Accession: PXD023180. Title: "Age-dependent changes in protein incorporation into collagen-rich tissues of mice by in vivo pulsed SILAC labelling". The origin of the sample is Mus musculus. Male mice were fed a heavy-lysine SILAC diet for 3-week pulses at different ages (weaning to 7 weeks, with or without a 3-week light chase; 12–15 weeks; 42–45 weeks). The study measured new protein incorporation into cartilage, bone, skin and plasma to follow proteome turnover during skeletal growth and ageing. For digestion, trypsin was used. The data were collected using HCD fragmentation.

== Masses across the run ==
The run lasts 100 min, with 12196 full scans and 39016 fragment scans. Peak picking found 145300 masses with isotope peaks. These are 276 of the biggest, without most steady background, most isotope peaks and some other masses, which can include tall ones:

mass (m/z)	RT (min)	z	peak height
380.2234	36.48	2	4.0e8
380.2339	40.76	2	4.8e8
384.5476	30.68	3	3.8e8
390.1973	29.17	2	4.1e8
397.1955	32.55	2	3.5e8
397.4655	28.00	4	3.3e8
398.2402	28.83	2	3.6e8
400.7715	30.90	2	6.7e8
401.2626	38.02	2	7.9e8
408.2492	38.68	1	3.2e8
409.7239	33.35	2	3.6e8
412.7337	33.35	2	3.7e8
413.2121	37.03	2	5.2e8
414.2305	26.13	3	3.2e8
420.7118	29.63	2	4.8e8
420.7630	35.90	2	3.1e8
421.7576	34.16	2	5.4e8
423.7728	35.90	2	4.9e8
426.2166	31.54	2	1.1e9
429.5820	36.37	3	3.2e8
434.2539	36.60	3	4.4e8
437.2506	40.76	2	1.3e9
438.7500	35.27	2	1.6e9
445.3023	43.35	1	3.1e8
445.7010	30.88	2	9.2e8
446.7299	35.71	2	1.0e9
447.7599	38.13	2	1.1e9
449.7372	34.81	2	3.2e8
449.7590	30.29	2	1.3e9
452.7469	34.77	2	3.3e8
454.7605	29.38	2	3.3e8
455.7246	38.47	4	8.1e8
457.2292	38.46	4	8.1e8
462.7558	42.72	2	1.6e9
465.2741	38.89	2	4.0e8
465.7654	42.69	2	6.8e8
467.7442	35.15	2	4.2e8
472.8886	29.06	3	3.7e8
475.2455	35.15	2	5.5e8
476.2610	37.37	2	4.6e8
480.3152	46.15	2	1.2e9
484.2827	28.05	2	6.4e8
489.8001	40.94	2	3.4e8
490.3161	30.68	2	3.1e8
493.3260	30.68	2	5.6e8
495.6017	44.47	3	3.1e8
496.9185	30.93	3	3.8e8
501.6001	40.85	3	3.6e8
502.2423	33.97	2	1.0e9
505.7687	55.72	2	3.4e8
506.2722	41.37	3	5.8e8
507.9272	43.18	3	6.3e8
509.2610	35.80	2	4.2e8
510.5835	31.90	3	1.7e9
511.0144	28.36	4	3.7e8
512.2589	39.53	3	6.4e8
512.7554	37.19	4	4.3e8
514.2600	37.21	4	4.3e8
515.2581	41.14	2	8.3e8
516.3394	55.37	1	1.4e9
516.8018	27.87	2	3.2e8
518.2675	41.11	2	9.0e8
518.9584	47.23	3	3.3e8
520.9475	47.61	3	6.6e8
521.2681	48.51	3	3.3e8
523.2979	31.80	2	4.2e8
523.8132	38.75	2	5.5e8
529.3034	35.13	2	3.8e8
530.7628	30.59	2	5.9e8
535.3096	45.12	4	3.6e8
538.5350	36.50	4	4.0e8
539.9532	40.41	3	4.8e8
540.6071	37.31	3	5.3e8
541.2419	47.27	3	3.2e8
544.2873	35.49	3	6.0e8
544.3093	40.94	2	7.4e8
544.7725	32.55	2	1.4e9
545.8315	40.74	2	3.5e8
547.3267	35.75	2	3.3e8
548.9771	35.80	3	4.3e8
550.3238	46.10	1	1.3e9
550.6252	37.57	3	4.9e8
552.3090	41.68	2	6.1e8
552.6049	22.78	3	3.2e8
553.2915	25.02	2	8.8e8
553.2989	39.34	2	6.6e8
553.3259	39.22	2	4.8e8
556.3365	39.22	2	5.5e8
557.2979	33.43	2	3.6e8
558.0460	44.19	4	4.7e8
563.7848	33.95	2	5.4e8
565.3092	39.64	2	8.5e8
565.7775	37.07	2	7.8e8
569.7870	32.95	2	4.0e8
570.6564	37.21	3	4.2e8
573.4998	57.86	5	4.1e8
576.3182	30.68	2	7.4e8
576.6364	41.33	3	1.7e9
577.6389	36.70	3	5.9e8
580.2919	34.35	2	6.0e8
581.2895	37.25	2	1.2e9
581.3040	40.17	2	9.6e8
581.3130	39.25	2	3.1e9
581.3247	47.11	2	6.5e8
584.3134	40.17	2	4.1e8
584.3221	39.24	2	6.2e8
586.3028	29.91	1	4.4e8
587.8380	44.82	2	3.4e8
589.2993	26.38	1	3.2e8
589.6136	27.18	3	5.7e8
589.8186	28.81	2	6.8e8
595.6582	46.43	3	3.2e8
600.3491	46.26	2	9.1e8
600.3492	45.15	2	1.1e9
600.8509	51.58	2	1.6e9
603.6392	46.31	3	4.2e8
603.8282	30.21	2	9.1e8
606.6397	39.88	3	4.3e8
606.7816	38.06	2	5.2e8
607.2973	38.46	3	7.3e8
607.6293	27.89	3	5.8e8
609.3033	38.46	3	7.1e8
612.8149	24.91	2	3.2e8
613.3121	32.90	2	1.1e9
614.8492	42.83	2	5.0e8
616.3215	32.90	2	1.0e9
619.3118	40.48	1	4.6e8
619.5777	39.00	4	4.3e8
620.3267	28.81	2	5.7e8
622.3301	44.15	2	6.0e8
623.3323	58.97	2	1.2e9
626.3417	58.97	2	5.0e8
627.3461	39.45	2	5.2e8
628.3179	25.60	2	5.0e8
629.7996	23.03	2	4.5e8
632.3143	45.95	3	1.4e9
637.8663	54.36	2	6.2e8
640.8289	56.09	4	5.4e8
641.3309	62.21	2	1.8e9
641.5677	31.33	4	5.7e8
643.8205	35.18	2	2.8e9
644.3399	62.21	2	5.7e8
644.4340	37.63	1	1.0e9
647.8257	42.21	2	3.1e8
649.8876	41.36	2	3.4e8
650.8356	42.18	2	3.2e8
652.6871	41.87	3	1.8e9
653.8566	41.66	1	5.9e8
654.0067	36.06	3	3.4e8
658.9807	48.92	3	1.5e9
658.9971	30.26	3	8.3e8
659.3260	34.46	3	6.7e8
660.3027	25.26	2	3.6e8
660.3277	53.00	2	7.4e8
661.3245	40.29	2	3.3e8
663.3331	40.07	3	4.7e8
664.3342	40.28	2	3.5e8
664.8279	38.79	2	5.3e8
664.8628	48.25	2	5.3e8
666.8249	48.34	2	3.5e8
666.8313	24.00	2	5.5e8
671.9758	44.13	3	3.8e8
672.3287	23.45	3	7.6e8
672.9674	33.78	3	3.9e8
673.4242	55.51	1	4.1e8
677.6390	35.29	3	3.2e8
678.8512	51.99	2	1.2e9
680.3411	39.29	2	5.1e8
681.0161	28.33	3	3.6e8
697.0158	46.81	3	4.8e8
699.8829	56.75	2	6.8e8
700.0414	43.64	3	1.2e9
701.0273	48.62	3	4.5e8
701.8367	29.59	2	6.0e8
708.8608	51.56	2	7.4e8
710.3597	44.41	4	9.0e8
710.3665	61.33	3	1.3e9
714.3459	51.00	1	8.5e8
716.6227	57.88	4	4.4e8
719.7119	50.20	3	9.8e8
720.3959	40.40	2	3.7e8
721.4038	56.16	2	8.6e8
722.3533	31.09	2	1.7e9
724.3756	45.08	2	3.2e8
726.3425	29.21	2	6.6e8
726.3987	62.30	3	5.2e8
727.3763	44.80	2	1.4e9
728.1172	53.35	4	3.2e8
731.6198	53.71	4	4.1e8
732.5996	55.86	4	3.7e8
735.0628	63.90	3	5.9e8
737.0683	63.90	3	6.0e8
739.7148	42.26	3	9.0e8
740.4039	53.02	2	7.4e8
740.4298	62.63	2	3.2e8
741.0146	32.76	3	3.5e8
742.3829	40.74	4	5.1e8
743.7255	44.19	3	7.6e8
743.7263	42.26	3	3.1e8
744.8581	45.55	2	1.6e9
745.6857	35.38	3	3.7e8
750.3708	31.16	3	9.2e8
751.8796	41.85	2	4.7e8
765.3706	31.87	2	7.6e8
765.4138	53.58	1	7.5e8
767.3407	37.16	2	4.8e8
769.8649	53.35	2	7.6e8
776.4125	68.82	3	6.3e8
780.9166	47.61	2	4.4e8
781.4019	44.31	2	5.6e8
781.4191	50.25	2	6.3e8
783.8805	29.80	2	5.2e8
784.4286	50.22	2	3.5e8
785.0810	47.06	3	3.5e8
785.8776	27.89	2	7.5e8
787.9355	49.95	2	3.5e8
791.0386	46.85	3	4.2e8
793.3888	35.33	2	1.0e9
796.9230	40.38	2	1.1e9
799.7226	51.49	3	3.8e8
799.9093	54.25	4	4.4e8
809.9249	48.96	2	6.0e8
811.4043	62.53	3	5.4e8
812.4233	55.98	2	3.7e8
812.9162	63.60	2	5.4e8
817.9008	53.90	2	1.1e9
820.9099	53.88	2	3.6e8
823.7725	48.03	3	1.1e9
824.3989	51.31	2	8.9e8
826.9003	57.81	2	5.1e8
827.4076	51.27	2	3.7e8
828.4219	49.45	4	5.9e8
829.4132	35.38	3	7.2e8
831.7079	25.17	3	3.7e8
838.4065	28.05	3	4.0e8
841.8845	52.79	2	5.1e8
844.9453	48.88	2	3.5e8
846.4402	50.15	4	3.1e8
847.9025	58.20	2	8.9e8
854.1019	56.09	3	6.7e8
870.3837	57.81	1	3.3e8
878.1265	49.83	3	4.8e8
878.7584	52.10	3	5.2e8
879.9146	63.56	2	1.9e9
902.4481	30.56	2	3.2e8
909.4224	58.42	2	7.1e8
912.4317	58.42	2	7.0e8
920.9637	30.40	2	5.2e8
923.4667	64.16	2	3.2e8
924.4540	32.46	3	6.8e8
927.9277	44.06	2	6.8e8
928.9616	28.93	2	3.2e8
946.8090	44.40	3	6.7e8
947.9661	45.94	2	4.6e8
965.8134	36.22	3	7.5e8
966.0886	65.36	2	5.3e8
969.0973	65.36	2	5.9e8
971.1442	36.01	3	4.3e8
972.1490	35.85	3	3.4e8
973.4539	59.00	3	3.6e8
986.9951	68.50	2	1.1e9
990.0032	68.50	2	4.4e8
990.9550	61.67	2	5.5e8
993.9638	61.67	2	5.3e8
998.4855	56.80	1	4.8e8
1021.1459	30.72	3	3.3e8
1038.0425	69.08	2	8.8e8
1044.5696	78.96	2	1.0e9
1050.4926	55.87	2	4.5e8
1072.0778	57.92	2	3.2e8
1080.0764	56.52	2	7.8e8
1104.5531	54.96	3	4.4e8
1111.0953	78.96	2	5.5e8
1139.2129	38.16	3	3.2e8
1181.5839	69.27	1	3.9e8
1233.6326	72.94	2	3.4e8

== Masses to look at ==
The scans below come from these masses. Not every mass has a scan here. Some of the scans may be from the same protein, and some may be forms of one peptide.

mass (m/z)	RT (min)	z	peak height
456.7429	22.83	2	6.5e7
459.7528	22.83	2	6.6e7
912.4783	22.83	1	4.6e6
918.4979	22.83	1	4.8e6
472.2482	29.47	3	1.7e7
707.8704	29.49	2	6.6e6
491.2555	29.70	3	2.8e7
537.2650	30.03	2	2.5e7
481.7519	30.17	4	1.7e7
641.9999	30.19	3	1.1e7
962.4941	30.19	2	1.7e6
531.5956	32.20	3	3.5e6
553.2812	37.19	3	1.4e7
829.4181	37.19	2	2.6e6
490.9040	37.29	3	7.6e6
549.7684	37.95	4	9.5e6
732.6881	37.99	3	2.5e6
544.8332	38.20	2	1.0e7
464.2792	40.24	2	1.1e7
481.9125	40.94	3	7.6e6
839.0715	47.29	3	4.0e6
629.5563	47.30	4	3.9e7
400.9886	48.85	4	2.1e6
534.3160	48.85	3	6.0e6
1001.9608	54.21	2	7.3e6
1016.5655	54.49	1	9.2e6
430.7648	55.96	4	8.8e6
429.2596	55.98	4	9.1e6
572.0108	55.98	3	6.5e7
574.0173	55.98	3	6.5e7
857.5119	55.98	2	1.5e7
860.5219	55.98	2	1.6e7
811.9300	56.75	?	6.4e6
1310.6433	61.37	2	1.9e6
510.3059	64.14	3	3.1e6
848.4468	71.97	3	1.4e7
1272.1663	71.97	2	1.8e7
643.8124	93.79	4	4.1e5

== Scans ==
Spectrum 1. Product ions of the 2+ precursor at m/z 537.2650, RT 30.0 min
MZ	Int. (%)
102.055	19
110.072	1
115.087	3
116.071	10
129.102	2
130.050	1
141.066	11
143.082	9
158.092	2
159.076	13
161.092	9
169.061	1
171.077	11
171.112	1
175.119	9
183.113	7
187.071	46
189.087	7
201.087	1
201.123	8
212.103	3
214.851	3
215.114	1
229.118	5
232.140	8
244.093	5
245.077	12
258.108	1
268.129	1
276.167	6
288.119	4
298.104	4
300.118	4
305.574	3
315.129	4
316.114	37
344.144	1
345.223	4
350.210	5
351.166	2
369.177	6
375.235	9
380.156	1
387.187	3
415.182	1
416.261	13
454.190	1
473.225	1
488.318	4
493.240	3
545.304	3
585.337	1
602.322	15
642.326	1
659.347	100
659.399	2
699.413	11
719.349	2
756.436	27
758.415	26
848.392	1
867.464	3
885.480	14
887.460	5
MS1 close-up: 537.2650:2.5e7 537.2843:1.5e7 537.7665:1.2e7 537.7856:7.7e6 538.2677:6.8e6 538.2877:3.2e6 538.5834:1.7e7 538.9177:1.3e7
Suggested sequence: ADEVGGEALGR
Conf.: 99%
Annotated peaks: 102.055 = imm E; 158.092 = y1-NH3; 159.076 = a2; 169.061 = b2-H2O; 171.112 = int. LG; 175.119 = y1; 187.071 = b2; 201.087 = int. EA; 201.123 = int. EV-CO; 215.114 = y2-NH3; 229.118 = int. EV; 232.140 = y2; 244.093 = int. GGE; 245.077 = int. DE; 258.108 = int. GEA; 288.119 = a3; 298.104 = b3-H2O; 315.129 = int. GGEA; 316.114 = b3; 344.144 = int. DEV; 345.223 = y3; 387.187 = a4; 415.182 = b4; 416.261 = y4; 454.190 = b5-H2O; 545.304 = y5; 602.322 = y6; 642.326 = y7-NH3; 659.347 = y7; 758.415 = y8; 887.460 = y9

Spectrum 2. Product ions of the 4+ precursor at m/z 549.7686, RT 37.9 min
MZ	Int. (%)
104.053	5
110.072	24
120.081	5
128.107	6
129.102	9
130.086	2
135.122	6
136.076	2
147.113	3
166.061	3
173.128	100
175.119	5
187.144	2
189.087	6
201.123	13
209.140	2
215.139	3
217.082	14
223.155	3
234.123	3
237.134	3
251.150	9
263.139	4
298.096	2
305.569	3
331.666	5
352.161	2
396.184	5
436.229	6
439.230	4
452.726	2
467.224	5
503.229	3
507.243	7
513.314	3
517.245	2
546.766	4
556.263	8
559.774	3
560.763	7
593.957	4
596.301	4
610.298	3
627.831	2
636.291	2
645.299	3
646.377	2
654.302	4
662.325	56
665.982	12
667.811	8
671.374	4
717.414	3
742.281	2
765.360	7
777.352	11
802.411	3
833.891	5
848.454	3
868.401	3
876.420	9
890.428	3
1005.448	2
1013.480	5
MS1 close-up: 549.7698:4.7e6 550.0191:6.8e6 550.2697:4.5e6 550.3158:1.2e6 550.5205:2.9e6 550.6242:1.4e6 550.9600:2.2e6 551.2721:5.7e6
Suggested sequence: SLSELHC(+57.02)DKLHVDPENFR
Conf.: 99%
Annotated peaks: 110.072 = imm H; 120.081 = imm F; 173.128 = a2; 175.119 = y1; 189.087 = int. SE-CO; 201.123 = b2; 209.140 = int. HV-CO; 217.082 = int. SE; 223.155 = int. LH-CO; 237.134 = int. HV; 251.150 = int. LH; 298.096 = int. HC(+57.02); 331.666 = y5^2+; 352.161 = int. HVD; 436.229 = y3; 467.224 = int. SELH; 507.243 = y8^2+; 517.245 = int. C(+57.02)DKL; 556.263 = y13^3+; 593.957 = y14^3+; 627.831 = y10^2+; 645.299 = y5-NH3; 662.325 = y5; 665.982 = y16^3+; 765.360 = y12^2+; 777.352 = y6; 833.891 = y13^2+; 876.420 = y7; 890.428 = y14^2+; 1013.480 = y8

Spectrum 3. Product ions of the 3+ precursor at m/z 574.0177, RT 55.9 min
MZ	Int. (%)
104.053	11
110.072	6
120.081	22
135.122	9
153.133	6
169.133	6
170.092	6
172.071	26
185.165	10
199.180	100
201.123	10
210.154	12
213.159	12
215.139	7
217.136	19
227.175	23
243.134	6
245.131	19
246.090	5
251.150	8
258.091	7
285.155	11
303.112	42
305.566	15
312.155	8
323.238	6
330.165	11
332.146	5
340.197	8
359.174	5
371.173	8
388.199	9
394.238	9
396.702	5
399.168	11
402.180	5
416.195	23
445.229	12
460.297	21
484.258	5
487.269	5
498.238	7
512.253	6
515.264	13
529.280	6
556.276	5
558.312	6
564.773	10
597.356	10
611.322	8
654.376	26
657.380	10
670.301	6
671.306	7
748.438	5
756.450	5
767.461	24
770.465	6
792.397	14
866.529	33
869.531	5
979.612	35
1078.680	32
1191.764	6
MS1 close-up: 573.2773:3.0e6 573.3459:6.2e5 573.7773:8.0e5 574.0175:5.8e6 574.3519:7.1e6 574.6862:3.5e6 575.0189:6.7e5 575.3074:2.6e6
Suggested sequence: LLGNMIVIVLGHHLGK(+6.02)
Conf.: 99%
Annotated peaks: 104.053 = imm M; 110.072 = imm H; 135.122 = y1-H2O; 153.133 = y1; 172.071 = int. GN; 185.165 = int. IV-CO; 199.180 = a2; 210.154 = y2; 213.159 = int. IV; 217.136 = int. MI-CO; 227.175 = b2; 245.131 = int. MI; 246.090 = int. NM; 251.150 = int. HL; 285.155 = int. LGN; 303.112 = int. GNM; 323.238 = y3; 332.146 = int. GHH; 359.174 = int. NMI; 416.195 = int. LGNM; 445.229 = int. LGHH; 460.297 = y4; 512.253 = b5-NH3; 529.280 = b5; 597.356 = y5; 654.376 = y6; 767.461 = y7; 866.529 = y8; 979.612 = y9; 1078.680 = y10; 1191.764 = y11

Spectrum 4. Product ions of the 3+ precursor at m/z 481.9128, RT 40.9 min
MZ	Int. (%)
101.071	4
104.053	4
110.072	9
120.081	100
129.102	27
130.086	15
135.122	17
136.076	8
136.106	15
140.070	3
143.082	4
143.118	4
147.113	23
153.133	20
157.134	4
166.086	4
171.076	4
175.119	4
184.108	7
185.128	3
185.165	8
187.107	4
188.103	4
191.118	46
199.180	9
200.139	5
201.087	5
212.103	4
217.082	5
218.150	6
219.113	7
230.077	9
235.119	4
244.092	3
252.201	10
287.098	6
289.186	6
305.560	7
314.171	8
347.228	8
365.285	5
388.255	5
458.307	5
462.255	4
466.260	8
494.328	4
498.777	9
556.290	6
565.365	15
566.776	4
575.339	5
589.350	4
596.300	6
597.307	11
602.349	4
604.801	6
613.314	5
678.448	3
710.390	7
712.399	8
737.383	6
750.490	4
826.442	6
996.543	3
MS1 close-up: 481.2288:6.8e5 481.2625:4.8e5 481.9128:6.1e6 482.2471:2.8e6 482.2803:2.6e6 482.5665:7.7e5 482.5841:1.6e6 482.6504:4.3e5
Suggested sequence: AFNDGLNHLDSLK
Conf.: 99%
Annotated peaks: 110.072 = imm H; 120.081 = imm F; 129.102 = y1-H2O; 130.086 = y1-NH3; 147.113 = y1; 191.118 = a2; 219.113 = b2; 230.077 = int. ND; 287.098 = int. NDG; 347.228 = y3; 462.255 = y4; 498.777 = y9^2+; 556.290 = y10^2+; 575.339 = y5; 604.801 = y11-NH3^2+; 613.314 = y11^2+; 712.399 = y6; 826.442 = y7; 996.543 = y9

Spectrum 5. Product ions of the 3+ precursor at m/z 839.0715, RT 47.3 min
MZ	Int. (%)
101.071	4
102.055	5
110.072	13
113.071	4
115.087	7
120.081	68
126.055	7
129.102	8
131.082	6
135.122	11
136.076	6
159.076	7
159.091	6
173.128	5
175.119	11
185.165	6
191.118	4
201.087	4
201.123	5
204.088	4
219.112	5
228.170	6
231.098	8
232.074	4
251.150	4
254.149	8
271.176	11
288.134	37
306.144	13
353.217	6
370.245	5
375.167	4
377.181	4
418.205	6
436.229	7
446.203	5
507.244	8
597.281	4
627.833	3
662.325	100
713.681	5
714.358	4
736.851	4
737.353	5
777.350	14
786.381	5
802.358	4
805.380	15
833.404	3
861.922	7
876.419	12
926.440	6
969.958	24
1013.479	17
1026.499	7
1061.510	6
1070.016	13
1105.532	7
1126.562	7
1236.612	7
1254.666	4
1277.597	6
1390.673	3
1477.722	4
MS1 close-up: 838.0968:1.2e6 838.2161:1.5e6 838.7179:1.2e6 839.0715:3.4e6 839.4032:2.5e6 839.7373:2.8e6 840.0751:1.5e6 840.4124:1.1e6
Compared with scan 2, this peptide measures about 319.15 Da heavier. Shared peaks include scan 2's y1, y3, y5, y6, y7, y8, y8^2+ and y10^2+.
Suggested sequence: GTFASLSELHCDKLHVDPENFR
Conf.: 99%
Annotated peaks: 102.055 = imm E; 110.072 = imm H; 120.081 = imm F; 131.082 = a2; 159.076 = b2; 173.128 = int. SL-CO; 175.119 = y1; 191.118 = int. FA-CO; 201.123 = int. SL; 219.112 = int. FA; 251.150 = int. LH; 288.134 = b3-H2O; 306.144 = b3; 377.181 = b4; 436.229 = y3; 446.203 = b5-H2O; 507.244 = y8^2+; 627.833 = y10^2+; 662.325 = y5; 736.851 = y12^2+; 737.353 = y12^2+ isotope; 777.350 = y6; 786.381 = y20^3+; 805.380 = y13^2+; 833.404 = parent-NH3^3+; 861.922 = y14^2+; 876.419 = y7; 926.440 = y15^2+; 969.958 = y16^2+; 1013.479 = y8; 1026.499 = y17^2+; 1061.510 = y18-NH3^2+; 1070.016 = y18^2+; 1105.532 = y19^2+; 1126.562 = y9; 1254.666 = y10

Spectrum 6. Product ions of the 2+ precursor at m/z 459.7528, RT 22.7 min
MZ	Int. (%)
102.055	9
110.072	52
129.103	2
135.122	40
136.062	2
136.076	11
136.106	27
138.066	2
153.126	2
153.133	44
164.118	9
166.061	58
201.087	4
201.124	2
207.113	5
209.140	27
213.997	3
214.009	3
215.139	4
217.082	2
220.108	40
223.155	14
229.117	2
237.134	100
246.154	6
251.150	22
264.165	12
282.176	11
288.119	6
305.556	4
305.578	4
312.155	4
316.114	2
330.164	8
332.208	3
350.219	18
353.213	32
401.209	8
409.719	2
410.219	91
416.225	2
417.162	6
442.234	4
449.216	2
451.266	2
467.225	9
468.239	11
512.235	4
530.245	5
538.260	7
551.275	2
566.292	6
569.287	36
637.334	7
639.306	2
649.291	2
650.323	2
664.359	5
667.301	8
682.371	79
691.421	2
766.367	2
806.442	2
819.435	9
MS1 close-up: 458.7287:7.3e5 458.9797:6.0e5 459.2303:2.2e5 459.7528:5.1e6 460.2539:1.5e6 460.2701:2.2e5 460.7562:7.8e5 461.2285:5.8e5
Suggested sequence: VHLTDAEK(+6.02)
Conf.: 99%
Annotated peaks: 102.055 = imm E; 110.072 = imm H; 135.122 = y1-H2O; 136.106 = y1-NH3; 153.133 = y1; 201.087 = int. AE; 209.140 = a2; 215.139 = int. LT; 217.082 = int. TD; 223.155 = int. HL-CO; 237.134 = b2; 251.150 = int. HL; 264.165 = y2-H2O; 282.176 = y2; 288.119 = int. TDA; 312.155 = int. LTD-H2O; 316.114 = int. DAE; 330.164 = int. LTD; 332.208 = b3-H2O; 350.219 = b3; 353.213 = y3; 401.209 = y7-H2O^2+; 410.219 = y7^2+; 417.162 = int. TDAE; 451.266 = b4; 467.225 = int. HLTD; 468.239 = y4; 551.275 = y5-H2O; 566.292 = b5; 569.287 = y5; 637.334 = b6; 664.359 = y6-H2O; 682.371 = y6; 766.367 = b7; 819.435 = y7

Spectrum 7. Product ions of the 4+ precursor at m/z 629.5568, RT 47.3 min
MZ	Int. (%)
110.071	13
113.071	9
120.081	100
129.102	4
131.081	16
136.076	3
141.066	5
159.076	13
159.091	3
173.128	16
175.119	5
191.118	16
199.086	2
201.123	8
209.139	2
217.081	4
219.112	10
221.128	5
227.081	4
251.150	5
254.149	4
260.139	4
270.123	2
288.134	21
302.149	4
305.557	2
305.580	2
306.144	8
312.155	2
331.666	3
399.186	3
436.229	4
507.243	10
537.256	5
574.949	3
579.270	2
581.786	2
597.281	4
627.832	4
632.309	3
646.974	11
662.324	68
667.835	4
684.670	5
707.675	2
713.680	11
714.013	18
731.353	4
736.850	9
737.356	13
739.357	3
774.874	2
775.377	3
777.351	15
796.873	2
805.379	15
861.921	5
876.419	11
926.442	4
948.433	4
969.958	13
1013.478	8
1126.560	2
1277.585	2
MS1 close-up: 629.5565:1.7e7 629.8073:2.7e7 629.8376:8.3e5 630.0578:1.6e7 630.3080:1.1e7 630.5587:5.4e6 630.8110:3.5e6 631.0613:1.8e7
The same neutral mass as scan 5, in a different charge state and at about the same time. The peaks in common include scan 5's y8^2+, y9, y10^2+, y12^2+, y13^2+, y14^2+, y15^2+ and y16^2+.
Suggested sequence: GTFASLSELHCDKLHVDPENFR
Conf.: 99%
Annotated peaks: 110.071 = imm H; 120.081 = imm F; 131.081 = a2; 141.066 = b2-H2O; 159.076 = b2; 173.128 = int. SL-CO; 175.119 = y1; 191.118 = int. FA-CO; 201.123 = int. SL; 217.081 = int. SE; 219.112 = int. FA; 251.150 = int. LH; 288.134 = b3-H2O; 306.144 = b3; 312.155 = int. VDP; 331.666 = y5^2+; 436.229 = y3; 507.243 = y8^2+; 537.256 = y13^3+; 574.949 = y14^3+; 627.832 = y10^2+; 646.974 = y16^3+; 662.324 = y5; 684.670 = y17^3+; 713.680 = y18^3+; 714.013 = y18^3+ isotope; 736.850 = y12^2+; 737.356 = y19^3+; 777.351 = y6; 796.873 = y13-NH3^2+; 805.379 = y13^2+; 861.921 = y14^2+; 876.419 = y7; 926.442 = y15^2+; 969.958 = y16^2+; 1013.478 = y8; 1126.560 = y9

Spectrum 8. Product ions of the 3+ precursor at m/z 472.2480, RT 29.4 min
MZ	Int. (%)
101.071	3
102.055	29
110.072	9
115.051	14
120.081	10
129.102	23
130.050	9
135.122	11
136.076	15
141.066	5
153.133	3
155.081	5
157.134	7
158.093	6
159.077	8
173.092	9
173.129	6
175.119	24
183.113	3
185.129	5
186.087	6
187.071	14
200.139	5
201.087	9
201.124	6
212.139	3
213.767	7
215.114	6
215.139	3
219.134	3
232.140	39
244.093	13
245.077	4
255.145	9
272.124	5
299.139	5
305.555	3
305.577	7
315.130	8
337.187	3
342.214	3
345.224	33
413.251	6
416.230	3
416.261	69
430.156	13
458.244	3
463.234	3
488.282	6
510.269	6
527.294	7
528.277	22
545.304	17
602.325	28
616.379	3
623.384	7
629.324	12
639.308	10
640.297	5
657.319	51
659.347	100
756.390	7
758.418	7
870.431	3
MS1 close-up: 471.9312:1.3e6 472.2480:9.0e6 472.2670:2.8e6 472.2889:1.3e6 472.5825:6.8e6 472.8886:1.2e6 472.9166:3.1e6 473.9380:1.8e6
Relative to scan 1, this peptide measures about 341.21 Da heavier. Recurring here: scan 1's y1, y2, y3, y4, y5, y6, y7 and y8. Moved by the same mass: scan 1's b2 to 528.277 (b5 here), b3 to 657.319 (b6 here), b4 to 756.390 (b7 here).
Suggested sequence: KVNADEVGGEALGR
Conf.: 99%
Annotated peaks: 102.055 = imm E; 115.051 = int. GG; 157.134 = int. AL-CO; 158.093 = y1-NH3; 159.077 = int. AD-CO; 173.092 = int. EA-CO; 175.119 = y1; 185.129 = int. AL; 186.087 = int. NA; 187.071 = int. AD; 201.087 = int. EA; 215.114 = y2-NH3; 232.140 = y2; 244.093 = int. GGE; 245.077 = int. DE; 315.130 = int. GGEA; 342.214 = b3; 345.224 = y3; 413.251 = b4; 416.261 = y4; 430.156 = int. NADE; 510.269 = b5-H2O; 527.294 = y5-H2O; 528.277 = b5; 545.304 = y5; 602.325 = y6; 629.324 = a6; 639.308 = b6-H2O; 640.297 = b6-NH3; 657.319 = b6; 659.347 = y7; 756.390 = b7; 758.418 = y8; 870.431 = b9

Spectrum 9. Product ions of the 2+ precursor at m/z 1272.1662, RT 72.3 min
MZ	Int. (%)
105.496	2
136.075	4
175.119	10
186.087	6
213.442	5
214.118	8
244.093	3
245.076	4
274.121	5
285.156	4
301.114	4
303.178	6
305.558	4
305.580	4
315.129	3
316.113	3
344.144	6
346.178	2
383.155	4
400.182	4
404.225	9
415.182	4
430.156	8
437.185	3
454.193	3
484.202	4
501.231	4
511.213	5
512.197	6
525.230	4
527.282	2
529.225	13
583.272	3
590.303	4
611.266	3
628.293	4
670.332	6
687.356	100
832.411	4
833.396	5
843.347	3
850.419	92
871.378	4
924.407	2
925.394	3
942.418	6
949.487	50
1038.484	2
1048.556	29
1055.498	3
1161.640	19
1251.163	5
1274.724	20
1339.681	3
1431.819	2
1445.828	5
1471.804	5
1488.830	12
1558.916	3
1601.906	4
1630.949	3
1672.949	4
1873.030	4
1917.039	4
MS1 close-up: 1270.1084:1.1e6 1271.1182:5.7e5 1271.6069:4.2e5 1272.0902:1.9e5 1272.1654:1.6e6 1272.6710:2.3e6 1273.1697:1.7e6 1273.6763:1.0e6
Suggested sequence: VNADEVGGEALGR(+0.98)LLVVYPWTQR
Conf.: 90%
Annotated peaks: 136.075 = imm Y; 175.119 = y1; 186.087 = int. NA; 214.118 = b2; 244.093 = int. GGE; 245.076 = int. DE; 285.156 = b3; 301.114 = int. NAD; 303.178 = y2; 315.129 = int. GGEA; 316.113 = int. ADE; 344.144 = int. DEV; 383.155 = b4-NH3; 400.182 = b4; 404.225 = y3; 415.182 = int. ADEV; 430.156 = int. NADE; 501.231 = a5; 511.213 = b5-H2O; 512.197 = b5-NH3; 529.225 = b5; 590.303 = y4; 611.266 = b6-NH3; 628.293 = b6; 670.332 = y5-NH3; 687.356 = y5; 832.411 = y6-H2O; 833.396 = y6-NH3; 850.419 = y6; 871.378 = b9; 924.407 = b10-H2O; 925.394 = b10-NH3; 942.418 = b10; 949.487 = y7; 1048.556 = y8; 1055.498 = b11; 1161.640 = y9; 1274.724 = y10; 1431.819 = y11; 1471.804 = y12-NH3; 1488.830 = y12; 1601.906 = y13; 1672.949 = y14

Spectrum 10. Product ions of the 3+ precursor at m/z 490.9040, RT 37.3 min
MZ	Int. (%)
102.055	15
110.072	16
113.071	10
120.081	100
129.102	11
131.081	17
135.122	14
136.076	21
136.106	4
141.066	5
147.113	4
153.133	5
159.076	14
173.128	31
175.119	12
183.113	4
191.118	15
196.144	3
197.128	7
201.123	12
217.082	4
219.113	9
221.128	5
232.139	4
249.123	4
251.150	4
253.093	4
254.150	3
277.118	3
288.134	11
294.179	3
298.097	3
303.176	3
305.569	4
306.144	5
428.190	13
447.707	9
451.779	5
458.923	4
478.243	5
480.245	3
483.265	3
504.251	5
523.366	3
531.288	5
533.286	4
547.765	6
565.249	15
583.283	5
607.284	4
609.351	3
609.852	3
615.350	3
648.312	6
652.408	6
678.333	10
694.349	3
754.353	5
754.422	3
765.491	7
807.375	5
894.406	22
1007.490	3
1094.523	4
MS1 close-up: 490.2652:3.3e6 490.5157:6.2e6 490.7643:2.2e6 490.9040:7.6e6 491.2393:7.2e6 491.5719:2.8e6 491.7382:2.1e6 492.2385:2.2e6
Against scan 5, the neutral mass is about 1044.50 Da lighter. Recurring here: scan 5's b2 and b3. Shifted by that mass, divided by the ion's charge: scan 5's y16^2+ to 447.707 (y7^2+ here), y17^2+ to 504.251 (y8^2+ here), y18^2+ to 547.765 (y9^2+ here), y19^2+ to 583.283 (y10^2+ here).
Suggested sequence: GTFASLSELHC(+57.02)DK(+6.02)
Conf.: 99%
Annotated peaks: 102.055 = imm E; 110.072 = imm H; 120.081 = imm F; 131.081 = a2; 135.122 = y1-H2O; 136.106 = y1-NH3; 141.066 = b2-H2O; 153.133 = y1; 159.076 = b2; 173.128 = int. SL-CO; 183.113 = int. SL-H2O; 191.118 = int. FA-CO; 201.123 = int. SL; 217.082 = int. SE; 219.113 = int. FA; 221.128 = int. TF-CO; 249.123 = int. TF; 251.150 = int. LH; 288.134 = b3-H2O; 298.097 = int. HC(+57.02); 306.144 = b3; 428.190 = y3; 447.707 = y7^2+; 504.251 = y8^2+; 547.765 = y9^2+; 565.249 = y4; 583.283 = y10^2+; 678.333 = y5; 807.375 = y6; 894.406 = y7; 1007.490 = y8; 1094.523 = y9

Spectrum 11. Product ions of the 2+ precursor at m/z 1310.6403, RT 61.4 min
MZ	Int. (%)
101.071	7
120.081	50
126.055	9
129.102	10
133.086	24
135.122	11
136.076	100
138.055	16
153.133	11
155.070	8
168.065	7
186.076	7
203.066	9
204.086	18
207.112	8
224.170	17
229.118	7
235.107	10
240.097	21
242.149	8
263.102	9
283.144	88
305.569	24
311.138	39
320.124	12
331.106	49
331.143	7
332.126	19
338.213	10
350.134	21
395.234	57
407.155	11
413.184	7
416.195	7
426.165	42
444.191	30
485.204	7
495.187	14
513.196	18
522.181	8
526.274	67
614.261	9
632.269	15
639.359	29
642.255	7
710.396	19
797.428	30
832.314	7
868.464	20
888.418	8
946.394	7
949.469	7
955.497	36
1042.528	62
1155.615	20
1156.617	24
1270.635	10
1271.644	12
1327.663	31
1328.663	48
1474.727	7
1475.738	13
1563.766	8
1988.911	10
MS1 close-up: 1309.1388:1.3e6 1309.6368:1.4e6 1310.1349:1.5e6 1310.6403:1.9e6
Suggested sequence: YFDSFGDLSSASAIM(+15.99)GNAKVKAHGK selected as M+3
Conf.: 60%
Annotated peaks: 120.081 = imm F; 129.102 = y1-H2O; 136.076 = imm Y; 283.144 = a2; 311.138 = b2; 320.124 = int. FGD; 332.126 = int. FDS-H2O; 350.134 = int. FDS; 407.155 = int. DSFG; 426.165 = b3; 485.204 = a4; 495.187 = b4-H2O; 513.196 = b4; 642.255 = b5-H2O; 832.314 = b7; 1156.617 = y11

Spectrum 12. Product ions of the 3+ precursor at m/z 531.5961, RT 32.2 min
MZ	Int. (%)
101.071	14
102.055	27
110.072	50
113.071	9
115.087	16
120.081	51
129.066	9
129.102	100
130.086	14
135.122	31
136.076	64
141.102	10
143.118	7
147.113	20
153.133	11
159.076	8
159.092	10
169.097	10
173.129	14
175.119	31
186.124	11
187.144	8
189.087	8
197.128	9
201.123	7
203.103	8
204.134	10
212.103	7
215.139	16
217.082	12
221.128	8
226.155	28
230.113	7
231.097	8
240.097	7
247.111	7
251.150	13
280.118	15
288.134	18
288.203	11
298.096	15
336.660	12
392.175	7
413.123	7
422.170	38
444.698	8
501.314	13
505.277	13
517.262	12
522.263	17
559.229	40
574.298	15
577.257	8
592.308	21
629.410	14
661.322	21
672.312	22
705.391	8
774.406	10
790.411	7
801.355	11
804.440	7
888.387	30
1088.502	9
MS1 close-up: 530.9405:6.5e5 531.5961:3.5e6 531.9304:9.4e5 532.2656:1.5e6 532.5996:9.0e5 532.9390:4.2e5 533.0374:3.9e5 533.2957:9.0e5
Suggested sequence: KGTFASLSELHC(+57.02)DK
Conf.: 99%
Annotated peaks: 102.055 = imm E; 110.072 = imm H; 120.081 = imm F; 129.102 = y1-H2O; 130.086 = y1-NH3; 147.113 = y1; 169.097 = b2-NH3; 186.124 = b2; 280.118 = y4^2+; 336.660 = y5^2+; 392.175 = y6-H2O^2+; 413.123 = int. HC(+57.02)D; 422.170 = y3; 444.698 = y7^2+; 505.277 = b5; 559.229 = y4; 574.298 = b6-H2O; 592.308 = b6; 672.312 = y5; 705.391 = b7; 774.406 = b8-H2O; 801.355 = y6; 888.387 = y7; 1088.502 = y9

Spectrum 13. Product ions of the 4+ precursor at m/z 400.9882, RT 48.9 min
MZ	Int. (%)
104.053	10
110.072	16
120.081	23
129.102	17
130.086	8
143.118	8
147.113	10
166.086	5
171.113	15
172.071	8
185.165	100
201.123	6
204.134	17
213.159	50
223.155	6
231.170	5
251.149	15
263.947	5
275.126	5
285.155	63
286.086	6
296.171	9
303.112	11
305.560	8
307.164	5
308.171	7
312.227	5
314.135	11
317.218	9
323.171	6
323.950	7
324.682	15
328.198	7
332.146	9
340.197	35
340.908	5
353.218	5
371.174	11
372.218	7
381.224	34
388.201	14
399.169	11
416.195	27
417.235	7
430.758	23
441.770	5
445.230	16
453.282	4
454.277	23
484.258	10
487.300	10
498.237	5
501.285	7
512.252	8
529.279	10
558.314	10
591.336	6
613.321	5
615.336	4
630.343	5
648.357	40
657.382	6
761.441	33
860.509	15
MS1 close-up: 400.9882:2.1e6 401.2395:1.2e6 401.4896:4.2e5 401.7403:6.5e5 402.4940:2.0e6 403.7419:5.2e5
Relative to scan 3, the neutral mass is about 119.11 Da lighter. Shifted by that mass: scan 3's y3 to 204.134 (y2 here), y7 to 648.357 (y6 here), y9 to 860.509 (y8 here).
Suggested sequence: LGNMIVIVLGHHLGK
Conf.: 99%
Annotated peaks: 104.053 = imm M; 110.072 = imm H; 129.102 = y1-H2O; 130.086 = y1-NH3; 143.118 = a2; 147.113 = y1; 171.113 = b2; 172.071 = int. GN; 185.165 = int. IV-CO; 204.134 = y2; 213.159 = int. IV; 223.155 = int. HL-CO; 251.149 = int. HL; 275.126 = int. HH; 285.155 = b3; 296.171 = y5^2+; 303.112 = int. GNM; 308.171 = int. LGH; 312.227 = int. VIV; 317.218 = y3; 324.682 = y6^2+; 332.146 = int. GHH; 381.224 = y7^2+; 388.201 = a4; 399.169 = b4-NH3; 416.195 = b4; 430.758 = y8^2+; 445.230 = int. LGHH; 454.277 = y4; 487.300 = y9^2+; 501.285 = a5; 512.252 = b5-NH3; 529.279 = b5; 591.336 = y5; 648.357 = y6; 761.441 = y7; 860.509 = y8

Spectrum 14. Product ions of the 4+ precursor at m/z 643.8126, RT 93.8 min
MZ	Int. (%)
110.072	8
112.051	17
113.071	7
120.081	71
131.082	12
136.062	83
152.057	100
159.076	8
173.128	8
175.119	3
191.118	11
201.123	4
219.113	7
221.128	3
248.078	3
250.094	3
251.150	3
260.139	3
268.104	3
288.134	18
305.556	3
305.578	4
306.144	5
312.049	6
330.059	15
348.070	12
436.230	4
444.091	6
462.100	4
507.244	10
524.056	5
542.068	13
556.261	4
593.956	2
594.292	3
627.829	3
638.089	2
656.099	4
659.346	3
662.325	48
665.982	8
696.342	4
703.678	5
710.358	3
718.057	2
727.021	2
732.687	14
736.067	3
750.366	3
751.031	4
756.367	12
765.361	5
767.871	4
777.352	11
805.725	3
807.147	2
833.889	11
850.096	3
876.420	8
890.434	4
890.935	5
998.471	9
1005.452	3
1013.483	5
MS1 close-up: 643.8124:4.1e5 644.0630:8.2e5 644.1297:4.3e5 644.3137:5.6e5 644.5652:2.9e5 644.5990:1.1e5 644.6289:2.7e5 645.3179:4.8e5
Compared with scan 7, the neutral mass is about 57.02 Da heavier. The peaks in common include that scan's y1, y3, y5, y6, y7, y8, y8^2+ and y10^2+. Shifted by that mass, divided by the ion's charge: scan 7's y12^2+ to 765.361, y13^2+ to 833.889, y13^3+ to 556.261, y14^2+ to 890.434, y14^3+ to 593.956.
Suggested sequence: GTFASLSELHC(+57.02)DKLHVDPENFR
Conf.: 99%
Annotated peaks: 110.072 = imm H; 120.081 = imm F; 131.082 = a2; 159.076 = b2; 173.128 = int. SL-CO; 175.119 = y1; 191.118 = int. FA-CO; 201.123 = int. SL; 219.113 = int. FA; 251.150 = int. LH; 288.134 = b3-H2O; 306.144 = b3; 436.230 = y3; 507.244 = y8^2+; 556.261 = y13^3+; 593.956 = y14^3+; 594.292 = y14^3+ isotope; 627.829 = y10^2+; 662.325 = y5; 665.982 = y16^3+; 703.678 = y17^3+; 732.687 = y18^3+; 756.367 = y19^3+; 765.361 = y12^2+; 777.352 = y6; 833.889 = y13^2+; 876.420 = y7; 890.434 = y14^2+; 890.935 = y14^2+ isotope; 998.471 = y16^2+; 1013.483 = y8

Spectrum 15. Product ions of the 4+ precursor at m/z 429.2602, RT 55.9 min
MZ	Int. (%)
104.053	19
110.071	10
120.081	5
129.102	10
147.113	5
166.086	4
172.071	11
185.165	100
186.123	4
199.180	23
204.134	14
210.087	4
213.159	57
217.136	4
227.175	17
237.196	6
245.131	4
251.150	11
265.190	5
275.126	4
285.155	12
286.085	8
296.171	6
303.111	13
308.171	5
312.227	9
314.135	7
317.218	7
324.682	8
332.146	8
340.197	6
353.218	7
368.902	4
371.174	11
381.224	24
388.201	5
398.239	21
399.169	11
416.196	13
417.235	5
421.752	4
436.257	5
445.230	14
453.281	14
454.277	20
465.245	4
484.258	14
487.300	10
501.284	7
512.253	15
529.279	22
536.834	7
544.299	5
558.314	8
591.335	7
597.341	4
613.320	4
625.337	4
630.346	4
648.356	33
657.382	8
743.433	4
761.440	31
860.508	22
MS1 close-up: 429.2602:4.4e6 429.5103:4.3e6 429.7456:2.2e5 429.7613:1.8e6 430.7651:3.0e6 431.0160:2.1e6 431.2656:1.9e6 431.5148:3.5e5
Against scan 3, the neutral mass is about 6.02 Da lighter. Shared peaks include that scan's b2 and b5. Shifted by that mass: that scan's y1 to 147.113, y2 to 204.134, y3 to 317.218, y4 to 454.277, y5 to 591.335.
Suggested sequence: LLGNMIVIVLGHHLGK
Conf.: 99%
Annotated peaks: 104.053 = imm M; 110.071 = imm H; 129.102 = y1-H2O; 147.113 = y1; 172.071 = int. GN; 185.165 = int. IV-CO; 186.123 = y2-H2O; 199.180 = a2; 204.134 = y2; 213.159 = int. IV; 217.136 = int. MI-CO; 227.175 = b2; 245.131 = int. MI; 251.150 = int. HL; 275.126 = int. HH; 285.155 = int. LGN; 296.171 = y5^2+; 303.111 = int. GNM; 308.171 = int. LGH; 312.227 = int. VIV; 317.218 = y3; 324.682 = y6^2+; 332.146 = int. GHH; 381.224 = y7^2+; 398.239 = b4; 416.196 = int. LGNM; 445.230 = int. LGHH; 454.277 = y4; 487.300 = y9^2+; 501.284 = a5; 512.253 = b5-NH3; 529.279 = b5; 536.834 = y10^2+; 591.335 = y5; 625.337 = b6-NH3; 648.356 = y6; 761.440 = y7; 860.508 = y8

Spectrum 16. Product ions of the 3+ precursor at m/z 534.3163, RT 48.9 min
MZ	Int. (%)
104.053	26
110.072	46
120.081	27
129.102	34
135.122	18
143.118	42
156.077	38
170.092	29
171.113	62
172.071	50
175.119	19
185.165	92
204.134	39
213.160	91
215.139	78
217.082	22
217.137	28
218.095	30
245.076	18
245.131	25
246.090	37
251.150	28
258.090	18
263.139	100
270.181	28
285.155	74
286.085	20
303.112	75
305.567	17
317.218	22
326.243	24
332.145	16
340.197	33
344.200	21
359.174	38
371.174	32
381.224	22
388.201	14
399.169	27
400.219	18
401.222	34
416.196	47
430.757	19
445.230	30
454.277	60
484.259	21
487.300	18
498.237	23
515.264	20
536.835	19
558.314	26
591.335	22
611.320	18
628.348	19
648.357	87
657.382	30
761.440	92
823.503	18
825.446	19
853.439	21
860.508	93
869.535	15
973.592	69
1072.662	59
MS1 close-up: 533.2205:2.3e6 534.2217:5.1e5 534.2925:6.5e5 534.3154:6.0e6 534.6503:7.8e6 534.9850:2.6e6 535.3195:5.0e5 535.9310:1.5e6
The same neutral mass as scan 13, in a different charge state and at about the same time. The peaks in common include that scan's y4, y5, y6, y7, y7^2+, y8, y8^2+ and y9^2+.
Suggested sequence: LGNMIVIVLGHHLGK
Conf.: 99%
Annotated peaks: 104.053 = imm M; 110.072 = imm H; 129.102 = y1-H2O; 143.118 = a2; 171.113 = b2; 172.071 = int. GN; 185.165 = int. IV-CO; 204.134 = y2; 213.160 = int. IV; 217.137 = int. MI-CO; 218.095 = int. NM-CO; 245.131 = int. MI; 246.090 = int. NM; 251.150 = int. HL; 270.181 = int. VLG; 285.155 = b3; 303.112 = int. GNM; 317.218 = y3; 326.243 = int. IVI; 332.145 = int. GHH; 344.200 = int. MIV; 359.174 = int. NMI; 381.224 = y7^2+; 388.201 = a4; 399.169 = b4-NH3; 416.196 = b4; 430.757 = y8^2+; 445.230 = int. LGHH; 454.277 = y4; 487.300 = y9^2+; 536.835 = y10^2+; 591.335 = y5; 611.320 = b6-NH3; 628.348 = b6; 648.357 = y6; 761.440 = y7; 860.508 = y8; 973.592 = y9; 1072.662 = y10

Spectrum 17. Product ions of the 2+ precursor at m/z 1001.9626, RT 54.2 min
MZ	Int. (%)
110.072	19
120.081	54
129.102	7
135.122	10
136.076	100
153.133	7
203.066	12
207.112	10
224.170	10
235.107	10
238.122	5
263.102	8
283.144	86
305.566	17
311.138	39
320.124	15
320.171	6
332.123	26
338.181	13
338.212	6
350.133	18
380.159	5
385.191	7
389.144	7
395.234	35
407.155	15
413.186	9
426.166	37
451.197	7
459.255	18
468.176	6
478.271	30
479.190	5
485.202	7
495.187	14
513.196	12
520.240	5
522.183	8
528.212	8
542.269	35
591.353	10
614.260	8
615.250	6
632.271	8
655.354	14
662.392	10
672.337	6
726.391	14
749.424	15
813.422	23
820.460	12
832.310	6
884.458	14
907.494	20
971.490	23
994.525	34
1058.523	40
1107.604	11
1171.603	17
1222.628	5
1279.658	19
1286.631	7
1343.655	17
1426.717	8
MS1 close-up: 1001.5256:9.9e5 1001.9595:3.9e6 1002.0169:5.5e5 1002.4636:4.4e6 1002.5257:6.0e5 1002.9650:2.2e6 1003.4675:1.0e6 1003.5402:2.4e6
Suggested sequence: YFDSFGDLSSASAIM(+15.99)GNAK(+6.02)
Conf.: 99%
Annotated peaks: 120.081 = imm F; 135.122 = y1-H2O; 136.076 = imm Y; 153.133 = y1; 203.066 = int. DS; 207.112 = int. SF-CO; 224.170 = y2; 235.107 = int. SF; 263.102 = int. FD; 283.144 = a2; 311.138 = b2; 320.124 = int. FGD; 332.123 = int. FDS-H2O; 338.212 = y3; 350.133 = int. FDS; 395.234 = y4; 407.155 = int. DSFG; 426.166 = b3; 478.271 = y5-CH4SO; 485.202 = a4; 495.187 = b4-H2O; 513.196 = b4; 542.269 = y5; 591.353 = y6-CH4SO; 655.354 = y6; 662.392 = y7-CH4SO; 672.337 = y14^2+; 726.391 = y7; 749.424 = y8-CH4SO; 813.422 = y8; 820.460 = y9-CH4SO; 832.310 = b7; 884.458 = y9; 907.494 = y10-CH4SO; 971.490 = y10; 994.525 = y11-CH4SO; 1058.523 = y11; 1107.604 = y12-CH4SO; 1171.603 = y12; 1222.628 = y13-CH4SO; 1279.658 = y14-CH4SO; 1286.631 = y13; 1343.655 = y14; 1426.717 = y15-CH4SO

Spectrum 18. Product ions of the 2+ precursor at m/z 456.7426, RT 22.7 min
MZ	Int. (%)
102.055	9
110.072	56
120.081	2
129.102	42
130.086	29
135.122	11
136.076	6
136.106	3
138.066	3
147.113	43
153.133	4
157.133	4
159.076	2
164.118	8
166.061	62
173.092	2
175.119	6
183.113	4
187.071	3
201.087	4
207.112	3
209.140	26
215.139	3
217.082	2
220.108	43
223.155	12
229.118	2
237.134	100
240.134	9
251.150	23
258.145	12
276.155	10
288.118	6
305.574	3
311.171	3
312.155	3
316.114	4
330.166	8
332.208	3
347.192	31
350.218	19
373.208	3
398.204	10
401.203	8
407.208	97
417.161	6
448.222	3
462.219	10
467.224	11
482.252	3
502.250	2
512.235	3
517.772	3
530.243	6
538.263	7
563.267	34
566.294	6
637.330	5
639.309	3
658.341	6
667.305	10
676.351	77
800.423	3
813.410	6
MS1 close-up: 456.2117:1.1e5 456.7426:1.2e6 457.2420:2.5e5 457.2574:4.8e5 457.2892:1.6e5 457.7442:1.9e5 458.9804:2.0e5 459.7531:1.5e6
Relative to scan 6, this peptide measures about 6.02 Da lighter. Shared peaks include scan 6's b2, b3, b5 and b6. Moved by the same mass: that scan's y1 to 147.113, y2 to 276.155, y3 to 347.192, y4 to 462.219, y5 to 563.267.
Suggested sequence: VHLTDAEK
Conf.: 99%
Annotated peaks: 102.055 = imm E; 110.072 = imm H; 129.102 = y1-H2O; 130.086 = y1-NH3; 147.113 = y1; 159.076 = int. DA-CO; 173.092 = int. AE-CO; 187.071 = int. DA; 201.087 = int. AE; 209.140 = a2; 215.139 = int. LT; 217.082 = int. TD; 223.155 = int. HL-CO; 237.134 = b2; 251.150 = int. HL; 258.145 = y2-H2O; 276.155 = y2; 288.118 = int. TDA; 316.114 = int. DAE; 330.166 = y3-NH3; 332.208 = b3-H2O; 347.192 = y3; 350.218 = b3; 398.204 = y7-H2O^2+; 401.203 = int. LTDA; 407.208 = y7^2+; 417.161 = int. TDAE; 462.219 = y4; 467.224 = int. HLTD; 563.267 = y5; 566.294 = b5; 637.330 = b6; 658.341 = y6-H2O; 676.351 = y6; 813.410 = y7

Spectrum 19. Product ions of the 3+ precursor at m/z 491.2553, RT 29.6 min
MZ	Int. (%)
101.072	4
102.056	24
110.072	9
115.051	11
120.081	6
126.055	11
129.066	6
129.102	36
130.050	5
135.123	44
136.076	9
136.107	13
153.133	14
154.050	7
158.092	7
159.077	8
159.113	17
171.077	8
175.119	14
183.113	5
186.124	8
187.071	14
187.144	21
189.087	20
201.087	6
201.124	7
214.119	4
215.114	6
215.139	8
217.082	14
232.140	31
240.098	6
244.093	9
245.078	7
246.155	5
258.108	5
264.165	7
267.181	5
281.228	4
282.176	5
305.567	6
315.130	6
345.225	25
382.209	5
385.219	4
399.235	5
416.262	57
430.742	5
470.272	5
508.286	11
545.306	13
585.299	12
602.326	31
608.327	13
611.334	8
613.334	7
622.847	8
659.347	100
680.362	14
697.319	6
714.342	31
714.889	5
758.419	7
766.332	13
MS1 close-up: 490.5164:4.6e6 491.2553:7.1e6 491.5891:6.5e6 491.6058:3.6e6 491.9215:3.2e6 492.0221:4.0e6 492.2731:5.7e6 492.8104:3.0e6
Compared with scan 8, this peptide measures about 57.02 Da heavier. The peaks in common include that scan's y1, y2, y3, y4, y5, y6, y7 and y8. Shifted by that mass: scan 8's b3 to 399.235 (b4 here), b4 to 470.272 (b5 here), b5 to 585.299 (b6 here), b6 to 714.342 (b7 here).
Suggested sequence: GKVNADEVGGEALGR
Conf.: 99%
Annotated peaks: 102.056 = imm E; 115.051 = int. GG; 158.092 = y1-NH3; 159.077 = int. AD-CO; 175.119 = y1; 186.124 = b2; 187.071 = int. AD; 201.087 = int. EA; 214.119 = int. VN; 215.114 = y2-NH3; 217.082 = int. DE-CO; 232.140 = y2; 240.098 = int. GEA-H2O; 244.093 = int. GGE; 245.078 = int. DE; 258.108 = int. GEA; 267.181 = b3-H2O; 315.130 = int. GGEA; 345.225 = y3; 382.209 = b4-NH3; 399.235 = b4; 416.262 = y4; 470.272 = b5; 545.306 = y5; 585.299 = b6; 602.326 = y6; 659.347 = y7; 697.319 = b7-NH3; 714.342 = b7; 758.419 = y8

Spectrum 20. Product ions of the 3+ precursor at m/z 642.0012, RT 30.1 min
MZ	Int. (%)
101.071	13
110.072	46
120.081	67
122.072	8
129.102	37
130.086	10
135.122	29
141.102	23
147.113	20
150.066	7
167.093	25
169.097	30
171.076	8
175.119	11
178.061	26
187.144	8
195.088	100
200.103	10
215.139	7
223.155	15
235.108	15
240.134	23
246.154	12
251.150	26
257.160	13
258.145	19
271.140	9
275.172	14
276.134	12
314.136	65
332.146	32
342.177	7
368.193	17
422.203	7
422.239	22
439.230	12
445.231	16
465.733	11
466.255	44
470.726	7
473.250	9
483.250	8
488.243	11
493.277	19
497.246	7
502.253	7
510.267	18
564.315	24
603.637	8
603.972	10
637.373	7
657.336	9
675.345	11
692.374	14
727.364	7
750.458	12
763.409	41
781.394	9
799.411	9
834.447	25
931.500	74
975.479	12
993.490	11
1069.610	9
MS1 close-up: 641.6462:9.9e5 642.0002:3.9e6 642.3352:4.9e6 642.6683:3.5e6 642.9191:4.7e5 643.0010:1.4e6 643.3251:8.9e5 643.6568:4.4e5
Suggested sequence: GHHLGKDFTPAAQAAFQK
Conf.: 99%
Annotated peaks: 101.071 = imm Q; 110.072 = imm H; 120.081 = imm F; 129.102 = y1-H2O; 130.086 = y1-NH3; 141.102 = int. PA-CO; 147.113 = y1; 167.093 = a2; 169.097 = int. PA; 195.088 = b2; 200.103 = int. AQ; 223.155 = int. HL-CO; 240.134 = int. PAA; 251.150 = int. HL; 257.160 = y2-H2O; 258.145 = y2-NH3; 271.140 = int. AAQ; 275.172 = y2; 276.134 = int. FQ; 314.136 = b3-H2O; 332.146 = b3; 342.177 = int. AAQA; 368.193 = int. PAAQ; 422.239 = y3; 439.230 = int. PAAQA; 445.231 = b4; 466.255 = y9^2+; 488.243 = b9-H2O^2+; 493.277 = y4; 497.246 = b9^2+; 502.253 = b5; 510.267 = int. PAAQAA; 564.315 = y5; 675.345 = y6-NH3; 692.374 = y6; 727.364 = b7-H2O; 763.409 = y7; 834.447 = y8; 931.500 = y9; 975.479 = b9-H2O; 993.490 = b9

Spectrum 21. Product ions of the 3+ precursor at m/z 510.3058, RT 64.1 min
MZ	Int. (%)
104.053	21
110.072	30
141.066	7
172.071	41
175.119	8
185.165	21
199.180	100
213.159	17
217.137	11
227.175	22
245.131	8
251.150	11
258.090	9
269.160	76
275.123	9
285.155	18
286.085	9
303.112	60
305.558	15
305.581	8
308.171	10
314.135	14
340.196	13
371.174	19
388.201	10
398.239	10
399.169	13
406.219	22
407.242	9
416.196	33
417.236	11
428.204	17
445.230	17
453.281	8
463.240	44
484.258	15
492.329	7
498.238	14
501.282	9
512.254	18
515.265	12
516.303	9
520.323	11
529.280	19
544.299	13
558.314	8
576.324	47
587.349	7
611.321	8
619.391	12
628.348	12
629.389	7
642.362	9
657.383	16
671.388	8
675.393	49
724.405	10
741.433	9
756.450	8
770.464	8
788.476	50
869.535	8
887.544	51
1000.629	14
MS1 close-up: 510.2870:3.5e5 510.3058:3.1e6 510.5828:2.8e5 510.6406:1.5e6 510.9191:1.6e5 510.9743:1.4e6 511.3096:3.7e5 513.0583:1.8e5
Compared with scan 15, the neutral mass is about 185.12 Da lighter. Recurring here: that scan's b2, b4 and b5. Moved by the same mass: that scan's y4 to 269.160 (y2 here), y5 to 406.219 (y3 here), y6 to 463.240 (y4 here), y7 to 576.324 (y5 here), y8 to 675.393 (y6 here).
Suggested sequence: LLGNMIVIVLGHHL
Conf.: 99%
Annotated peaks: 104.053 = imm M; 110.072 = imm H; 172.071 = int. GN; 185.165 = int. IV-CO; 199.180 = a2; 213.159 = int. IV; 217.137 = int. MI-CO; 227.175 = b2; 245.131 = int. MI; 251.150 = y2-H2O; 269.160 = y2; 275.123 = int. HH; 285.155 = int. LGN; 303.112 = int. GNM; 308.171 = int. LGH; 398.239 = b4; 406.219 = y3; 407.242 = int. VLGH; 416.196 = int. LGNM; 445.230 = y4-H2O; 463.240 = y4; 501.282 = a5; 512.254 = b5-NH3; 529.280 = b5; 576.324 = y5; 642.362 = b6; 675.393 = y6; 724.405 = b7-NH3; 741.433 = b7; 788.476 = y7; 887.544 = y8; 1000.629 = y9

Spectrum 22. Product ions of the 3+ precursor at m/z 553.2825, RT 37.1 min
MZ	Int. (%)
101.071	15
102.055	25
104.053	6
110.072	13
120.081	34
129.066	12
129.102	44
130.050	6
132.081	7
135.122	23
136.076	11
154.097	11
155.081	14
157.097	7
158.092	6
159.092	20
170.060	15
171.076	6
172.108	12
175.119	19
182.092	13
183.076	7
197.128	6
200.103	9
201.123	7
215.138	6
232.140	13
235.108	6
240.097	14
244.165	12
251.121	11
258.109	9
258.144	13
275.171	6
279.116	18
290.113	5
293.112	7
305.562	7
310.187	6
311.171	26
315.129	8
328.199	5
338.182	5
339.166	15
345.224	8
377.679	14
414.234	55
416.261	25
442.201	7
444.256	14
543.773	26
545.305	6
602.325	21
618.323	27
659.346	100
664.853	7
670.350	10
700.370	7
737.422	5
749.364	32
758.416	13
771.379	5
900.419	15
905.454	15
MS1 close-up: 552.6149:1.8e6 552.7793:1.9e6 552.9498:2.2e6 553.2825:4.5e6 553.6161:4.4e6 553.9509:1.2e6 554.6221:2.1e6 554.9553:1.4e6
Against scan 19, this peptide measures about 186.08 Da heavier. The peaks in common include scan 19's y1, y2, y3, y4, y5, y6, y7 and y8. Moved by the same mass: that scan's b6 to 771.379 (b7 here), b7 to 900.419 (b8 here).
Suggested sequence: WGKVNADEVGGEALGR
Conf.: 99%
Annotated peaks: 102.055 = imm E; 158.092 = y1-NH3; 159.092 = imm W; 175.119 = y1; 232.140 = y2; 240.097 = int. GEA-H2O; 258.109 = int. GEA; 315.129 = int. GGEA; 328.199 = y3-NH3; 345.224 = y3; 377.679 = b7-NH3^2+; 416.261 = y4; 442.201 = b8-NH3^2+; 545.305 = y5; 602.325 = y6; 659.346 = y7; 758.416 = y8; 771.379 = b7; 900.419 = b8

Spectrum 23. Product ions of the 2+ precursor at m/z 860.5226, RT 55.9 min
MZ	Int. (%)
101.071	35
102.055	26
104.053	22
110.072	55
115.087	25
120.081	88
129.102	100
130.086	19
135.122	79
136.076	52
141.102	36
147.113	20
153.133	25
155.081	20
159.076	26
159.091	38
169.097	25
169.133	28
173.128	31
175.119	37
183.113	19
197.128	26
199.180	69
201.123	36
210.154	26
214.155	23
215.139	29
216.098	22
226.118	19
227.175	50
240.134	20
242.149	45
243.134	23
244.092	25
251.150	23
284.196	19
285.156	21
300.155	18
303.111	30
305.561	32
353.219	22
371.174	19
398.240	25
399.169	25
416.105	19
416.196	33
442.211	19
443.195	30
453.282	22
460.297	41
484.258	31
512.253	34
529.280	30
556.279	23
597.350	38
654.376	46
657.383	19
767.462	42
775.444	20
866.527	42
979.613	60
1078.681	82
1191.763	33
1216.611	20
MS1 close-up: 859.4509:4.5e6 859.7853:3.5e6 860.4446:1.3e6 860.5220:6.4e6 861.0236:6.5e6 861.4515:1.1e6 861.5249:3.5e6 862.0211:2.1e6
The same neutral mass as scan 3, at another charge and at about the same time. The peaks in common include scan 3's y4, y5, y6, y7, y8, y9, y10 and y11.
Suggested sequence: LLGNMIVIVLGHHLGK(+6.02)
Conf.: 99%
Annotated peaks: 104.053 = imm M; 110.072 = imm H; 135.122 = y1-H2O; 153.133 = y1; 199.180 = a2; 210.154 = y2; 227.175 = b2; 284.196 = b3; 285.156 = int. LGN; 303.111 = int. GNM; 398.240 = b4; 416.196 = int. LGNM; 460.297 = y4; 512.253 = b5-NH3; 529.280 = b5; 597.350 = y5; 654.376 = y6; 767.462 = y7; 866.527 = y8; 979.613 = y9; 1078.681 = y10; 1191.763 = y11

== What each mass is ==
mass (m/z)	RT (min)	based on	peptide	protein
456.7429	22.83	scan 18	VHLTDAEK	Hbb-bs (or a close relative)
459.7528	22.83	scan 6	VHLTDAEK(+6.02)	Hbb-bs (or a close relative)
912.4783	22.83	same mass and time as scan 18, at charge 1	VHLTDAEK	Hbb-bs (or a close relative)
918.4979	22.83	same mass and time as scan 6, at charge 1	VHLTDAEK(+6.02)	Hbb-bs (or a close relative)
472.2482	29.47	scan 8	KVNADEVGGEALGR	Hbb-bs
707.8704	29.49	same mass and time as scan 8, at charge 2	KVNADEVGGEALGR	Hbb-bs
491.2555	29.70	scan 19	GKVNADEVGGEALGR	Hbb-bs
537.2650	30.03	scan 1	ADEVGGEALGR	Hbb-bs
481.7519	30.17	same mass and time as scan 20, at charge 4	GHHLGKDFTPAAQAAFQK	Hbb-bs (or a close relative)
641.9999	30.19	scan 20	GHHLGKDFTPAAQAAFQK	Hbb-bs (or a close relative)
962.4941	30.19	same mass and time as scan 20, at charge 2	GHHLGKDFTPAAQAAFQK	Hbb-bs (or a close relative)
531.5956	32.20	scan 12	KGTFASLSELHC(+57.02)DK	Hbb-bs (or a close relative)
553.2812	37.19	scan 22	WGKVNADEVGGEALGR	Hbb-bs
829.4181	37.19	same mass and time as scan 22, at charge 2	WGKVNADEVGGEALGR	Hbb-bs
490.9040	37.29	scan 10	GTFASLSELHC(+57.02)DK(+6.02)	Hbb-bs (or a close relative)
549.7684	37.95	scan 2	SLSELHC(+57.02)DKLHVDPENFR	Hbb-bs (or a close relative)
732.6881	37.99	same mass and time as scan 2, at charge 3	SLSELHC(+57.02)DKLHVDPENFR	Hbb-bs (or a close relative)
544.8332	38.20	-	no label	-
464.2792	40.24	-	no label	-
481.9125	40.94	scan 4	AFNDGLNHLDSLK	Hbb-bs
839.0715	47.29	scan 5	GTFASLSELHCDKLHVDPENFR	Hbb-bs (or a close relative)
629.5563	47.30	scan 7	GTFASLSELHCDKLHVDPENFR	Hbb-bs (or a close relative)
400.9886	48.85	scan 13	LGNMIVIVLGHHLGK	Hbb-bs
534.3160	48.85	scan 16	LGNMIVIVLGHHLGK	Hbb-bs
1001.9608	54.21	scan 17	YFDSFGDLSSASAIM(+15.99)GNAK(+6.02)	Hbb-bs
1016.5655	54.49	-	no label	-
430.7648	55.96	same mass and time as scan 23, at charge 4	LLGNMIVIVLGHHLGK(+6.02)	Hbb-bs
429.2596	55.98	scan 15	LLGNMIVIVLGHHLGK	Hbb-bs
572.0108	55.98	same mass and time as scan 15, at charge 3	LLGNMIVIVLGHHLGK	Hbb-bs
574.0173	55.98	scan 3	LLGNMIVIVLGHHLGK(+6.02)	Hbb-bs
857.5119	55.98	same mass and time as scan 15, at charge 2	LLGNMIVIVLGHHLGK	Hbb-bs
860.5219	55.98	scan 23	LLGNMIVIVLGHHLGK(+6.02)	Hbb-bs
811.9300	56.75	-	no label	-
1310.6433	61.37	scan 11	YFDSFGDLSSASAIM(+15.99)GNAKVKAHGK selected as M+3 (uncertain)	Hbb-bs, if the peptide is right
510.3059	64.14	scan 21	LLGNMIVIVLGHHL	Hbb-bs
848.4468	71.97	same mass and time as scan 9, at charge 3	VNADEVGGEALGR(+0.98)LLVVYPWTQR	Hbb-bs
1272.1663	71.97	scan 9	VNADEVGGEALGR(+0.98)LLVVYPWTQR	Hbb-bs
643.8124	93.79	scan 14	GTFASLSELHC(+57.02)DKLHVDPENFR	Hbb-bs (or a close relative)

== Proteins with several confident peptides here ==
- Scans 1, 2, 3, 4, 5, 6, 7, 8, 9, 10, 12, 13, 14, 15, 16, 17, 18, 19, 20, 21, 22 and 23: 16 peptides of Beta-globin (Hbb-bs, A8DUK4). These scans cover residues 2-9, 16-60 and 71-133 of its 147 residues. 6 of the peptides could also come from a close relative. Scan 11 may belong here too.